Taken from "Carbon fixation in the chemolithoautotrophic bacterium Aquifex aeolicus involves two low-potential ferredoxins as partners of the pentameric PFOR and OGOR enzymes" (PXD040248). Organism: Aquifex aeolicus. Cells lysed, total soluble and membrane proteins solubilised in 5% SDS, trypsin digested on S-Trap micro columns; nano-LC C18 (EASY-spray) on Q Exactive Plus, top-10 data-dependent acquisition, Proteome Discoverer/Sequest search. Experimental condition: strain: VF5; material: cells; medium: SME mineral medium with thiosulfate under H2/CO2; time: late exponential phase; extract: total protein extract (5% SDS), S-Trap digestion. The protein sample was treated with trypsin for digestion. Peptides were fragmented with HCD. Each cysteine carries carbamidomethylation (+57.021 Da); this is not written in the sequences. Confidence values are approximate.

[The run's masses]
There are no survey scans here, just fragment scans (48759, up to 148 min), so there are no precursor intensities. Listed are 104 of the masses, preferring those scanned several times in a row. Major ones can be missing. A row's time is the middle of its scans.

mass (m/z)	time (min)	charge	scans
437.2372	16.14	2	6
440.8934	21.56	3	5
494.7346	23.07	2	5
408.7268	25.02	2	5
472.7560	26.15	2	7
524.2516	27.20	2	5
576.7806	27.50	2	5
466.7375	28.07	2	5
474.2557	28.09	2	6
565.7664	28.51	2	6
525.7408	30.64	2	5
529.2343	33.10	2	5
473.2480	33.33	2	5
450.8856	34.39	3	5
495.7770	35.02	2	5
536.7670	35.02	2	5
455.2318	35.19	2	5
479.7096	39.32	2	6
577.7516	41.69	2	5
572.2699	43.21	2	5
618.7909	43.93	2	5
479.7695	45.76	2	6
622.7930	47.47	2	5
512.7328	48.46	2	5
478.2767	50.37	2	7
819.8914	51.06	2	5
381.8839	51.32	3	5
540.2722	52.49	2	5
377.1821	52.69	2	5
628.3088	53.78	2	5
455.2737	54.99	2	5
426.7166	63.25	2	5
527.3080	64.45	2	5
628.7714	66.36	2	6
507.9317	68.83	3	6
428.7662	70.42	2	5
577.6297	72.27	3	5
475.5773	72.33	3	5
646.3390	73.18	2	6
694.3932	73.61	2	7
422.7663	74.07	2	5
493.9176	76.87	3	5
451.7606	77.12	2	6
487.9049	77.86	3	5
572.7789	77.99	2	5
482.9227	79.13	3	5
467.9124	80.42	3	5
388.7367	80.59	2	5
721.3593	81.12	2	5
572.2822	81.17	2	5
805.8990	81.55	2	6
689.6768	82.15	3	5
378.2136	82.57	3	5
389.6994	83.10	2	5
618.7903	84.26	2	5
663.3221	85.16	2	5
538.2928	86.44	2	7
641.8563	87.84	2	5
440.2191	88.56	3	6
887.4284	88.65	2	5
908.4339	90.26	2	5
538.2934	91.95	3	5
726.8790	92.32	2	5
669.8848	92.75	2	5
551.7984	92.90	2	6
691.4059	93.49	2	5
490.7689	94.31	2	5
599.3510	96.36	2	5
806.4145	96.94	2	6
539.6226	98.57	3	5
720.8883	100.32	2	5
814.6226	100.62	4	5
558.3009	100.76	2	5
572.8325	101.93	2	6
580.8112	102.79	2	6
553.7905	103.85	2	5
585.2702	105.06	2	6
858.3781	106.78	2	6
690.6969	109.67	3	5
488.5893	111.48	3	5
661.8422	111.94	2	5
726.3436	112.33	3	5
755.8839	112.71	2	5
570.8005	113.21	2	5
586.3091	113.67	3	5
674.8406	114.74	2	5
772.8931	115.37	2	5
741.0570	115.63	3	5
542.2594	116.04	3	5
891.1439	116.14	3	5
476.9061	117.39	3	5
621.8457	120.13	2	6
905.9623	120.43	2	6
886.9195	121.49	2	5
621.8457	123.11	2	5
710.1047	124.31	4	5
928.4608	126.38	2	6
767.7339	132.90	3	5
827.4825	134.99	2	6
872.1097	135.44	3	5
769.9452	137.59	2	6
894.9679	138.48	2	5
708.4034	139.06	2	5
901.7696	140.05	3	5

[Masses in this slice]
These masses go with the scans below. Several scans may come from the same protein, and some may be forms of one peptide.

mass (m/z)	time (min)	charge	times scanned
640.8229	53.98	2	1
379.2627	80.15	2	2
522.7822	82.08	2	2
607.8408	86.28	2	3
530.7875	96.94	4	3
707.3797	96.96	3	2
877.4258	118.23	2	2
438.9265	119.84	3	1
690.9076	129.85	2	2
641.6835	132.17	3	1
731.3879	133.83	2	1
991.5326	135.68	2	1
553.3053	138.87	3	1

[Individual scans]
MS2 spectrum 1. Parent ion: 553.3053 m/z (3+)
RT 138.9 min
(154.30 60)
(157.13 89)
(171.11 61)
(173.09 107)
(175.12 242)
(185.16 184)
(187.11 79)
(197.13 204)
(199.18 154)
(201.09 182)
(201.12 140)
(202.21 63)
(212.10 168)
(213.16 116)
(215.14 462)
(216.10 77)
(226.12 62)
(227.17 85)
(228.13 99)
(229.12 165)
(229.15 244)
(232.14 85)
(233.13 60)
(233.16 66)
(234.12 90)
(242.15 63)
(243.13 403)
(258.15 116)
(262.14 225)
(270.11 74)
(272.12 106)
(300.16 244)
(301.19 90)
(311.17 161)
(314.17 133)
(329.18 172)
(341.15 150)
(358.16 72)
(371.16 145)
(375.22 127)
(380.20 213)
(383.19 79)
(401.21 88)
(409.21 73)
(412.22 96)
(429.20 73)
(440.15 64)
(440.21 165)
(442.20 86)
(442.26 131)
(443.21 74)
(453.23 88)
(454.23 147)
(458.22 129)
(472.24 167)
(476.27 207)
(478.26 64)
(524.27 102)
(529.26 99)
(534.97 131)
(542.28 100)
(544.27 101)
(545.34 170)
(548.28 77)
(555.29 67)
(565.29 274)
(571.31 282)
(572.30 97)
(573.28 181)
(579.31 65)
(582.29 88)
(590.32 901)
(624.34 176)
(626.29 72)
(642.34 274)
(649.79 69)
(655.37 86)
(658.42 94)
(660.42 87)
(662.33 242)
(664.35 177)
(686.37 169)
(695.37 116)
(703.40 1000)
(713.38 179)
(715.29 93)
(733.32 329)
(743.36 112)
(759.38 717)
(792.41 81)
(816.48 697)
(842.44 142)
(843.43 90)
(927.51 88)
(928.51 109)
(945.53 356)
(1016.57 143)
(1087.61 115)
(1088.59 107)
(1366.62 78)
Sequences that fit:
- LEGTAVAAELLNTLDK, 0.99
Ions assigned: y2 = 262.14, y3 = 375.22, y4 = 476.27, y5 = 590.32, y6 = 703.40, y7 = 816.48, y8 = 945.53, y9 = 1016.57, y10 = 1087.61, b2 = 243.13, b3 = 300.16, b4 = 401.21, b5 = 472.24, b6 = 571.31, b7 = 642.34, b8 = 713.38, b9 = 842.44, y5-H2O = 572.30, y5-NH3 = 573.28, y6-NH3 = 686.37, y8-H2O = 927.51, y8-NH3 = 928.51, b4-H2O = 383.19, b5-H2O = 454.23, b7-H2O = 624.34, b8-H2O = 695.37, a2 = 215.14, internal AV = 171.11, internal TA = 173.09, internal AE = 201.09, internal LD-CO = 201.12, internal NT = 216.10, internal LN = 228.13, internal LD = 229.12, internal AVA = 242.15, internal AAE = 272.12, internal LNT-H2O = 311.17, internal AEL = 314.17, internal LNT = 329.18, internal LLNT = 442.26
Apparently also in the isolation window: EILDALEIPNEIMR/3 at m/z 552.63, with y1 = 175.12, b5 = 542.28, y4 = 548.28, b6 = 655.37, y5 = 662.33, y6 = 759.38

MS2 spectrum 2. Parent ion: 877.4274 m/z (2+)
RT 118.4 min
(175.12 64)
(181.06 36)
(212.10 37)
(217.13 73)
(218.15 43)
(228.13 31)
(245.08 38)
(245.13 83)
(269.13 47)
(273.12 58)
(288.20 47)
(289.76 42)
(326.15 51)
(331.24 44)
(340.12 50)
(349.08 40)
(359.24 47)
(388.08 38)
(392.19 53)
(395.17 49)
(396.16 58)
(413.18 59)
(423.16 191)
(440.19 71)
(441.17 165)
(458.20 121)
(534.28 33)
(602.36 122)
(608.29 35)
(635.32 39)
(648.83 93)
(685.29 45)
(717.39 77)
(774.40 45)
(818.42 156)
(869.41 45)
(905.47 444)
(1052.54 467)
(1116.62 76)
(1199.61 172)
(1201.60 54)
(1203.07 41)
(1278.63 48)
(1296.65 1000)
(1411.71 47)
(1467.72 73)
Sequences that fit:
- AGGTGNPFFSTDTAAALR, 0.99
Ions assigned: y1 = 175.12, y2 = 288.20, y3 = 359.24, y6 = 602.36, y7 = 717.39, y9 = 905.47, y10 = 1052.54, y11 = 1199.61, y12 = 1296.65, y12++ = 648.83, y14 = 1467.72, b6 = 458.20, b4-H2O = 269.13, b5-H2O = 326.15, b6-H2O = 440.19, b6-NH3 = 441.17, b8-NH3 = 685.29, internal NP = 212.10, internal PF-CO = 217.13, internal PF = 245.13, internal TGN = 273.12, internal PFF = 392.19

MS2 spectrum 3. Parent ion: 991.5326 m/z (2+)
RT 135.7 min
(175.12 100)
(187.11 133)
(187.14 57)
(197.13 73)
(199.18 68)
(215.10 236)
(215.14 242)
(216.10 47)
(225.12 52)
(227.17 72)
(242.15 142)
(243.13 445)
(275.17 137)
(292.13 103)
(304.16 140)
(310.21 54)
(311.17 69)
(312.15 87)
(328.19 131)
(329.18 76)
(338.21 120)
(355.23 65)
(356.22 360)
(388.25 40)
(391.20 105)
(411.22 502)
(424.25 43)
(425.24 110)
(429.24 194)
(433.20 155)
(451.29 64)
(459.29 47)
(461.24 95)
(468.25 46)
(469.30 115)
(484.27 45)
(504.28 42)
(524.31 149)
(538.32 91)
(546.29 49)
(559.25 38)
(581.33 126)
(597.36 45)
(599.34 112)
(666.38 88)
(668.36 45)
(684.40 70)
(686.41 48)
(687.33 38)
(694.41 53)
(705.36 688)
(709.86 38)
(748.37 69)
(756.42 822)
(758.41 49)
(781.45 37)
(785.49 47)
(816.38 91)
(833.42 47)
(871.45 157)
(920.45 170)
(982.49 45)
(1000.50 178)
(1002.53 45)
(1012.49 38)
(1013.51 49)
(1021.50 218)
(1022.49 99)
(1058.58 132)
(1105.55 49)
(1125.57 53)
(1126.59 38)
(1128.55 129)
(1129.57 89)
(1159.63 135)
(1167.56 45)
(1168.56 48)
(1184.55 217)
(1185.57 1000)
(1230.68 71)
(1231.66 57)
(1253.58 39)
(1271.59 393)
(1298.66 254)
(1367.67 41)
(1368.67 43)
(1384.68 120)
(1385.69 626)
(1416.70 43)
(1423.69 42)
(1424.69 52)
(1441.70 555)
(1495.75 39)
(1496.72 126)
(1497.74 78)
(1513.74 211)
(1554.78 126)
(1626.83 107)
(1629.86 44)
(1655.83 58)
Sequences that fit:
- ELILQSIGQEDPLLEER, 0.90
Ions assigned: y1 = 175.12, y2 = 304.16, y3 = 433.20, y4 = 546.29, y6 = 756.42, y7 = 871.45, y8 = 1000.50, y9 = 1128.55, y10 = 1185.57, y11 = 1298.66, y12 = 1385.69, y13 = 1513.74, y14 = 1626.83, b2 = 243.13, b3 = 356.22, b4 = 469.30, b5 = 597.36, y8-H2O = 982.49, y10-H2O = 1167.56, y10-NH3 = 1168.56, y12-H2O = 1367.67, y12-NH3 = 1368.67, y13-H2O = 1495.75, y13-NH3 = 1496.72, y13-H2O++ = 748.37, b2-H2O = 225.12, b3-H2O = 338.21, b4-H2O = 451.29, b6-H2O = 666.38, a2 = 215.14, internal LI-CO = 199.18, internal QS = 216.10, internal LI = 227.17, internal LQ = 242.15, internal LQS-H2O = 311.17, internal LQS = 329.18, internal ILQ = 355.23

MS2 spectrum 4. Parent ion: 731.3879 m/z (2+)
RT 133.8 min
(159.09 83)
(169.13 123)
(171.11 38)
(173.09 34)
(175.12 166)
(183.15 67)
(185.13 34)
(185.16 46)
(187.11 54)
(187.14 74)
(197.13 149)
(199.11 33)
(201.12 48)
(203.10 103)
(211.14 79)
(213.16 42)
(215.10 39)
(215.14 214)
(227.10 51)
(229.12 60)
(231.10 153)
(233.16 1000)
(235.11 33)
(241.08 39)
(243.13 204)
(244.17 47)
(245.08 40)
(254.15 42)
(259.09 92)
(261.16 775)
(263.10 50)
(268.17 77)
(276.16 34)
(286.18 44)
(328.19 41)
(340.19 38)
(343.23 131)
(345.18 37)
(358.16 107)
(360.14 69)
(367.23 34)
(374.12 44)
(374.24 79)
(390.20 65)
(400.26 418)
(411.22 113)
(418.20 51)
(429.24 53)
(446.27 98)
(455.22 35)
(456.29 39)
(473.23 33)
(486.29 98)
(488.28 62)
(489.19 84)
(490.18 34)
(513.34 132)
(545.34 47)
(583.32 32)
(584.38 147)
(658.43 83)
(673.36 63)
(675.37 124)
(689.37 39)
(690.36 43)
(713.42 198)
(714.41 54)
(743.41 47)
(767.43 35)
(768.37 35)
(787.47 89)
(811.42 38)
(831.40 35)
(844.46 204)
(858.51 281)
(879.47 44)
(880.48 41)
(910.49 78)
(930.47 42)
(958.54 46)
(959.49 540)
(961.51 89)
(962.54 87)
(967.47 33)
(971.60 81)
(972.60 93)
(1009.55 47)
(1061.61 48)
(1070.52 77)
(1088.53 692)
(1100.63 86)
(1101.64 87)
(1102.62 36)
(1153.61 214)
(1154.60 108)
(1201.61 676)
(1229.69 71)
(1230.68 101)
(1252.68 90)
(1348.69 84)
Sequences that fit:
- LFLEDMEALGPVK, 0.99
Ions assigned: y3 = 343.23, y4 = 400.26, y5 = 513.34, y6 = 584.38, y7 = 713.42, y8 = 844.46, y9 = 959.49, y10 = 1088.53, y11 = 1201.61, y12 = 1348.69, b2 = 261.16, b3 = 374.24, y10-H2O = 1070.52, a2 = 233.16, internal PV-CO = 169.13, internal LG = 171.11, internal AL = 185.13, internal PV = 197.13, internal LE-CO = 215.14, internal LE = 243.13, internal ED = 245.08, internal GPV = 254.15, internal LGP = 268.17, internal LED = 358.16, internal FLE = 390.20
Apparently also in the isolation window: IPVGSVVDIFTTSK/2 at m/z 731.91, with b2 = 211.14, b4 = 367.23, b8 = 767.43, y7 = 811.42, y8 = 910.49, y9 = 1009.55, y11 = 1153.61, y12 = 1252.68

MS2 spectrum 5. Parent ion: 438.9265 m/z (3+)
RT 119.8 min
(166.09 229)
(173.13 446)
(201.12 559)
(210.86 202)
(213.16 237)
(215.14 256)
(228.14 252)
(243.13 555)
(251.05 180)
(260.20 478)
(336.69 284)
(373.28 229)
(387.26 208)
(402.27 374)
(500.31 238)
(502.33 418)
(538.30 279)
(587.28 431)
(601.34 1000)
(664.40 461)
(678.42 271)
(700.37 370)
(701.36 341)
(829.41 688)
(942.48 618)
Sequences that fit:
- LSDRDIIEILK, 0.99
Ions assigned: y2 = 260.20, y3 = 373.28, y4 = 502.33, y8++ = 500.31, y10++ = 601.34, b2 = 201.12, b5 = 587.28, b6 = 700.37, b8 = 942.48, a2 = 173.13, internal IE-CO = 215.14, internal IE = 243.13

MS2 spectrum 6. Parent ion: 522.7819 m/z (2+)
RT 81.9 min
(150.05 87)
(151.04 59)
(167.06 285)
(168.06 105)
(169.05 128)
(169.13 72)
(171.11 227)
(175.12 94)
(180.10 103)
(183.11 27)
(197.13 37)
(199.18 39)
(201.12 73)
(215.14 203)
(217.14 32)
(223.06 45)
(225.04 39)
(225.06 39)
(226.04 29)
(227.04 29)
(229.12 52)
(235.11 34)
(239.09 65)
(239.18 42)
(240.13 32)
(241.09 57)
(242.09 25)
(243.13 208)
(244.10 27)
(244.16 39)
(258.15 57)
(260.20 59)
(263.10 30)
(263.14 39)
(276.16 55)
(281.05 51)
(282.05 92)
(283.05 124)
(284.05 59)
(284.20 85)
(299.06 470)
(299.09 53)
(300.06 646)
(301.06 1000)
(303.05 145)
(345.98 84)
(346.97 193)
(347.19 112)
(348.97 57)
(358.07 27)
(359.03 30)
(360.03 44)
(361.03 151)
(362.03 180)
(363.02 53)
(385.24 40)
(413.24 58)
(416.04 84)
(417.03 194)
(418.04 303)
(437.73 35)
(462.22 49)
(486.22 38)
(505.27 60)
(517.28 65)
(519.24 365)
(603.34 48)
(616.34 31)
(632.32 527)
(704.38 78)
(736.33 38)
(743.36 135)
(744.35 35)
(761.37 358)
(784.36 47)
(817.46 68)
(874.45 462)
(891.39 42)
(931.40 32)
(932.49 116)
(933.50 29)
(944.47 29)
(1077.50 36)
Sequences that fit:
- GILELGDAEK, 0.99
Ions assigned: y2 = 276.16, y3 = 347.19, y4 = 462.22, y5 = 519.24, y6 = 632.32, y7 = 761.37, y8 = 874.45, y8++ = 437.73, b2 = 171.11, b3 = 284.20, b4 = 413.24, y2-H2O = 258.15, y7-H2O = 743.36, a4 = 385.24

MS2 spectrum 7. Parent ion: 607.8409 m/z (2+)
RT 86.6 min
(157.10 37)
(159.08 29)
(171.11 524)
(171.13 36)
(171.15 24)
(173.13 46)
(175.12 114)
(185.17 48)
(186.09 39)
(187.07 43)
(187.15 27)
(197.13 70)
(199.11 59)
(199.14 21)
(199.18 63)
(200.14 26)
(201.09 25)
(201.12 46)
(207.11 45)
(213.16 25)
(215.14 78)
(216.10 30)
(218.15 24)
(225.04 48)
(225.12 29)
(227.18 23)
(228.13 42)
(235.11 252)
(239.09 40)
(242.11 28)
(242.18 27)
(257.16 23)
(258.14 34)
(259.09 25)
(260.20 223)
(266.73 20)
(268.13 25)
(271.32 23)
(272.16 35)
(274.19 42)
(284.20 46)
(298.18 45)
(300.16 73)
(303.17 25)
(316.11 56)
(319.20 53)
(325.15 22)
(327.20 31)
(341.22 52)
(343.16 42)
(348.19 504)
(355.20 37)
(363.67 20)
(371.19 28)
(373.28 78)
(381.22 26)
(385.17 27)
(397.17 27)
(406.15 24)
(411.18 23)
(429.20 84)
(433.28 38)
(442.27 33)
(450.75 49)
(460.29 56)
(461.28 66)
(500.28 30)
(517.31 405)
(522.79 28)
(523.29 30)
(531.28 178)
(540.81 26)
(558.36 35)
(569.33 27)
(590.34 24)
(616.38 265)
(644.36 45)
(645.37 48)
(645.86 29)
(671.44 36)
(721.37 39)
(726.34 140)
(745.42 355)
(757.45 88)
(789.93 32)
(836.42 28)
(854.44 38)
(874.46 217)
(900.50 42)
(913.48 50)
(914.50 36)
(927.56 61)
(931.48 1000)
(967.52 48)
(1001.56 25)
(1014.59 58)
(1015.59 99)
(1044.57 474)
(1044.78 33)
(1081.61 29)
Sequences that fit:
- AVLGEEVGSVVR, 0.99
Ions assigned: y1 = 175.12, y2 = 274.19, y4 = 460.29, y5 = 517.31, y6 = 616.38, y7 = 745.42, y8 = 874.46, y9 = 931.48, y10 = 1044.57, y10++ = 522.79, b2 = 171.11, b3 = 284.20, b4 = 341.22, y2-NH3 = 257.16, y9-H2O = 913.48, internal VG = 157.10, internal GE-CO = 159.08, internal VV-CO = 171.15, internal VL-CO = 185.17, internal GE = 187.07, internal VV = 199.14, internal VL = 213.16, internal EE = 259.09, internal LGE = 300.16, internal GEE = 316.11, internal LGEE = 429.20

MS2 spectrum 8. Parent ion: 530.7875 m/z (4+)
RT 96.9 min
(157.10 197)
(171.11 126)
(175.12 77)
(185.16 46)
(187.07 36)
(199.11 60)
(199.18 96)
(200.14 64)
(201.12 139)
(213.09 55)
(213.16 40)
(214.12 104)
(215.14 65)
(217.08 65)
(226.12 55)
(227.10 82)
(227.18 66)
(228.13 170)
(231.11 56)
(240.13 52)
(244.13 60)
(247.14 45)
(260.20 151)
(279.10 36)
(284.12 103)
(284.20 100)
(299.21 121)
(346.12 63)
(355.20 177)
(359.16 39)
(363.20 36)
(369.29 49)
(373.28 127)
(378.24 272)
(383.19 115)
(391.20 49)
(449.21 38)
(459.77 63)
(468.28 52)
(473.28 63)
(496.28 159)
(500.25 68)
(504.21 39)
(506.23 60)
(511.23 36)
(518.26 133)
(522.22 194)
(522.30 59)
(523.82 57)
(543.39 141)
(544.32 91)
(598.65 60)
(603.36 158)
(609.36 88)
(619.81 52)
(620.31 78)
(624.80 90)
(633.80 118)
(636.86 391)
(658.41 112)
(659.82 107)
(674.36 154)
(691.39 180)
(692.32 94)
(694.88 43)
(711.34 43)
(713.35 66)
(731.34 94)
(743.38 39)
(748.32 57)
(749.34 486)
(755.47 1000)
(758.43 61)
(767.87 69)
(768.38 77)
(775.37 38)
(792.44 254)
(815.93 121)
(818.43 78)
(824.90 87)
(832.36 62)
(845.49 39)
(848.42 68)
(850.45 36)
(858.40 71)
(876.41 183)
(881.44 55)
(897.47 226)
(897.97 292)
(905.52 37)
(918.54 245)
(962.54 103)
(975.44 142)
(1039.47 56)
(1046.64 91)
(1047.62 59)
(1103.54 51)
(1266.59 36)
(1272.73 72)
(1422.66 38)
Sequences that fit:
- VGGIYDKDPEKYPDAVLIK, 0.99
Ions assigned: y2 = 260.20, y3 = 373.28, y5 = 543.39, y6 = 658.41, y7 = 755.47, y7++ = 378.24, y8 = 918.54, y8++ = 459.77, y9 = 1046.64, y9++ = 523.82, y11 = 1272.73, y11++ = 636.86, y13++ = 758.43, y14++ = 815.93, y15++ = 897.47, y15+++ = 598.65, y18+++ = 674.36, b2 = 157.10, b3 = 214.12, b8 = 848.42, b15++ = 824.90, internal GGI = 228.13, internal PDA = 284.12, internal AVL = 284.20, internal PEK = 355.20, internal DKD = 359.16, internal PDAV = 383.19, internal GGIY = 391.20, internal GIYD = 449.21, internal PDAVL = 496.28, internal PEKY = 518.26, internal YDKD = 522.22, internal PDAVLI = 609.36, y15++ 13C = 897.97

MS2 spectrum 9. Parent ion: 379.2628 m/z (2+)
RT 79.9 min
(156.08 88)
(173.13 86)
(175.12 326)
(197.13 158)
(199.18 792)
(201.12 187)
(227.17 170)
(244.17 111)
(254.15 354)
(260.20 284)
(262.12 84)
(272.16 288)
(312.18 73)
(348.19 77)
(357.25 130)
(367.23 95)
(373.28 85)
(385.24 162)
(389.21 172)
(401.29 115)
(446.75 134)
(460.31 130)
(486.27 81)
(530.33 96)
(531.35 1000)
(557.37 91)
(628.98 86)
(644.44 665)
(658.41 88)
Sequences that fit:
- ILASLLK, 0.99
Ions assigned: y2 = 260.20, y3 = 373.28, y4 = 460.31, y5 = 531.35, y6 = 644.44, b2 = 227.17, b4 = 385.24, b4-H2O = 367.23, a2 = 199.18, a4 = 357.25, internal SL-CO = 173.13, internal SL = 201.12, internal LAS-H2O = 254.15, internal LAS = 272.16

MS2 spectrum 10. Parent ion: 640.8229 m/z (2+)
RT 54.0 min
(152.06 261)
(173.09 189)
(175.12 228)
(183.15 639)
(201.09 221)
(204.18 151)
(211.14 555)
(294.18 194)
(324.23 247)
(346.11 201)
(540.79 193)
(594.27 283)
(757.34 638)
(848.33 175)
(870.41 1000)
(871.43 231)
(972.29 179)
Sequences that fit:
- AEPILYGSESSK, 0.90
Ions assigned: y6 = 594.27, y7 = 757.34, y8 = 870.41, b2 = 201.09, a2 = 173.09, internal PI-CO = 183.15, internal PI = 211.14, internal PIL = 324.23

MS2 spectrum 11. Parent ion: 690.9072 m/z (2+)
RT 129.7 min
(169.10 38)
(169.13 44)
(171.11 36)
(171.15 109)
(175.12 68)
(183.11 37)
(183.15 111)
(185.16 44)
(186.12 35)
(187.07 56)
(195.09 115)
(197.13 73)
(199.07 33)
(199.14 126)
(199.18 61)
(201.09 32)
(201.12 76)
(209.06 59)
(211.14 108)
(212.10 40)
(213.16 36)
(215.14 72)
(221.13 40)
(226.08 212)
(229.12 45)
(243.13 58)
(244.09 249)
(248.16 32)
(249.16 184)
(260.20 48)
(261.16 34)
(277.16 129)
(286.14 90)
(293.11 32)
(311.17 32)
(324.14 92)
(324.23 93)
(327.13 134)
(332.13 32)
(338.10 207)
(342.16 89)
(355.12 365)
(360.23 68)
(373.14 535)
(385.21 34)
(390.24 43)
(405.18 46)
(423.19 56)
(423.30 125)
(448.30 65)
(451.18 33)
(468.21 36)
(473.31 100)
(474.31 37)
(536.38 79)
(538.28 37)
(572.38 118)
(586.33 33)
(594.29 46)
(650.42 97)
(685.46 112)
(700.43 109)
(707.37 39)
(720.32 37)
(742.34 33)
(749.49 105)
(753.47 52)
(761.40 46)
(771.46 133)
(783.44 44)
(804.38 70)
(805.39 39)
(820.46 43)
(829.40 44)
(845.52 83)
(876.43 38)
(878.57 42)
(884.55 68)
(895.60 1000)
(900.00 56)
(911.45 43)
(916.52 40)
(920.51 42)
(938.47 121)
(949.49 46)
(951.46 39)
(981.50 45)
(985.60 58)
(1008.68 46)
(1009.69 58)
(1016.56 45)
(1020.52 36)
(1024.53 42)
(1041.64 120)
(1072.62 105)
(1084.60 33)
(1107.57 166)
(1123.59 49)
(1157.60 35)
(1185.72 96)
Sequences that fit:
- ENEIPIIVLNVK, 0.99
Ions assigned: y3 = 360.23, y4 = 473.31, y5 = 572.38, y6 = 685.46, y8 = 895.60, y8++ = 448.30, y9 = 1008.68, b2 = 244.09, b3 = 373.14, y8-NH3 = 878.57, b2-H2O = 226.08, b3-H2O = 355.12, b4-H2O = 468.21, internal IPI = 324.23, internal PIIV = 423.30, internal PIIVL = 536.38, internal PIIVLN = 650.42, y9 13C = 1009.69

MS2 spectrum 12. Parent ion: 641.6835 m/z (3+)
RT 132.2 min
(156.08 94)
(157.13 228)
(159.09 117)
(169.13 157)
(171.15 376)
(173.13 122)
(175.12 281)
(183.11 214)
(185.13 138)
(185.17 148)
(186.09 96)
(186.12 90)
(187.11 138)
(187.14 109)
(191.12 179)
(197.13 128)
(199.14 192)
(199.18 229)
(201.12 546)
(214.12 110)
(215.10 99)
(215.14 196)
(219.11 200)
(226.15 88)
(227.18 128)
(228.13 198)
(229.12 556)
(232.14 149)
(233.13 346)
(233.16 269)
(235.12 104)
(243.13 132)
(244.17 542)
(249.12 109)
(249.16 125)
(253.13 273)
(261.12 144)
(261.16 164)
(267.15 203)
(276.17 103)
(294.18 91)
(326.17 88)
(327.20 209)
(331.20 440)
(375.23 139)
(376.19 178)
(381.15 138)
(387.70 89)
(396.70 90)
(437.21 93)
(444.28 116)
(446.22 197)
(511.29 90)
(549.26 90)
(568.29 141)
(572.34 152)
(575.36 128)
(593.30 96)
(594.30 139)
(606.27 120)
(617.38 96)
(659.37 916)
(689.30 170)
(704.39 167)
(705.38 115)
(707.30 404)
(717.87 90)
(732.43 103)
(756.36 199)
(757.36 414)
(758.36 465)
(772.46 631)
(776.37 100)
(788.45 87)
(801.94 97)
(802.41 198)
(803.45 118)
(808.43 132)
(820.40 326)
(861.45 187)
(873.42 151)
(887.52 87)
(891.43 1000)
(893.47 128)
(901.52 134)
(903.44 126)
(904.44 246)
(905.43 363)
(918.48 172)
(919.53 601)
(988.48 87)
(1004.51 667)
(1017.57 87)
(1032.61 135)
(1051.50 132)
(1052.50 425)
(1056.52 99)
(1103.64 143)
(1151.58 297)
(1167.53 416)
Sequences that fit:
- NEHPQTIALFLSQLSPK, 0.99
Ions assigned: y2 = 244.17, y3 = 331.20, y4 = 444.28, y5 = 572.34, y6 = 659.37, y7 = 772.46, y8 = 919.53, y9 = 1032.61, y10 = 1103.64, b3 = 381.15, b5 = 606.27, b6 = 707.30, b7 = 820.40, b8 = 891.43, b8++ = 446.22, b9 = 1004.51, b10 = 1151.58, y2-H2O = 226.15, y8-H2O = 901.52, b6-H2O = 689.30, b8-H2O = 873.42, b8-H2O++ = 437.21, internal PQTIA = 511.29

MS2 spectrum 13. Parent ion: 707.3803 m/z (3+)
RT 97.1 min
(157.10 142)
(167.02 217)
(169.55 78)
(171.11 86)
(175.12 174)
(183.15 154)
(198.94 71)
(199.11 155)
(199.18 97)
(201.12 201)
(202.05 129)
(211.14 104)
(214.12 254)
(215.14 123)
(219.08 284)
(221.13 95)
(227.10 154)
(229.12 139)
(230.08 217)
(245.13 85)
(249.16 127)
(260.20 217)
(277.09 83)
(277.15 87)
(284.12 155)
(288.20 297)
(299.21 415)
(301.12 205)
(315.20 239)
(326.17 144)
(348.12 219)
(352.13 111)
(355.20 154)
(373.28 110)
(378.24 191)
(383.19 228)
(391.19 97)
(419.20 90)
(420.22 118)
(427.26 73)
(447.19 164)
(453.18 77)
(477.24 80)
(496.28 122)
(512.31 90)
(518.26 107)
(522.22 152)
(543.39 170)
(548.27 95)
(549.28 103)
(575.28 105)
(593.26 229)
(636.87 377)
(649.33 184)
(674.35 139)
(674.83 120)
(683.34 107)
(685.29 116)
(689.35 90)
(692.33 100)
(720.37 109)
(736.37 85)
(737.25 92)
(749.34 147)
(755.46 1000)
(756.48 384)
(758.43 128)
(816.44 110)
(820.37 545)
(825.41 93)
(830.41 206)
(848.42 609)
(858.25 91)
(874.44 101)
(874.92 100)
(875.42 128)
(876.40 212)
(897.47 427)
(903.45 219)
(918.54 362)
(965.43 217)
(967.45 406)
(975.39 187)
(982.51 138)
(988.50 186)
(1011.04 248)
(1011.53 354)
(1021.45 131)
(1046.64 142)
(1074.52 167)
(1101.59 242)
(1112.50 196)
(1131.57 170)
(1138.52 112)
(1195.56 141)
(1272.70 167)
Same neutral mass as scan 8, in a different charge state and at about the same time. Recurring here: that scan's y5, y7, y7++, y8, y9, y11++, y13++ and y15++.
Sequences that fit:
- VGGIYDKDPEKYPDAVLIK, 0.99
Ions assigned: y2 = 260.20, y3 = 373.28, y5 = 543.39, y7 = 755.46, y7++ = 378.24, y8 = 918.54, y9 = 1046.64, y11 = 1272.70, y11++ = 636.87, y13++ = 758.43, y15++ = 897.47, y17++ = 982.51, y18++ = 1011.04, b2 = 157.10, b3 = 214.12, b8 = 848.42, b10 = 1074.52, b12++ = 683.34, b16++ = 874.44, b8-H2O = 830.41, b12-NH3++ = 674.83, internal PDA = 284.12, internal PEK = 355.20, internal PDAV = 383.19, internal PDAVL = 496.28, internal YDKD = 522.22, y18++ 13C = 1011.53

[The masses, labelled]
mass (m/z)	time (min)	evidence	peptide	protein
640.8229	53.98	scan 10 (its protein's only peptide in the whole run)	AEPILYGSESSK	aq_097 (rests on one peptide)
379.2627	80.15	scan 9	ILASLLK	fliG
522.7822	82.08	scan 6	GILELGDAEK	fliG
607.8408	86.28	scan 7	AVLGEEVGSVVR	pyrH
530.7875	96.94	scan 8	VGGIYDKDPEKYPDAVLIK	pyrH
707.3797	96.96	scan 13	VGGIYDKDPEKYPDAVLIK	pyrH
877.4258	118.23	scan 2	AGGTGNPFFSTDTAAALR	pyrH
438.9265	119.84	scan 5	LSDRDIIEILK	fliG
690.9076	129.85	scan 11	ENEIPIIVLNVK	pyrH
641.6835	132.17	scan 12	NEHPQTIALFLSQLSPK	fliG
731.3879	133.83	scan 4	LFLEDMEALGPVK	fliG
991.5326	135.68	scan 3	ELILQSIGQEDPLLEER	fliG
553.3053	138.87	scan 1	LEGTAVAAELLNTLDK	fliG

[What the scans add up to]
- Scans 1, 3, 4, 5, 6, 9 and 12: 7 peptides of Flagellar motor switch protein FliG (fliG, O66891). These scans cover residues 98-107, 119-142, 196-211, 215-231, 245-255 and 288-300 of its 328 residues.
- Scans 2, 7, 8, 11 and 13: 4 peptides of Uridylate kinase (pyrH, O66929). These scans cover residues 134-151, 166-184, 209-220 and 228-239 of its 240 residues.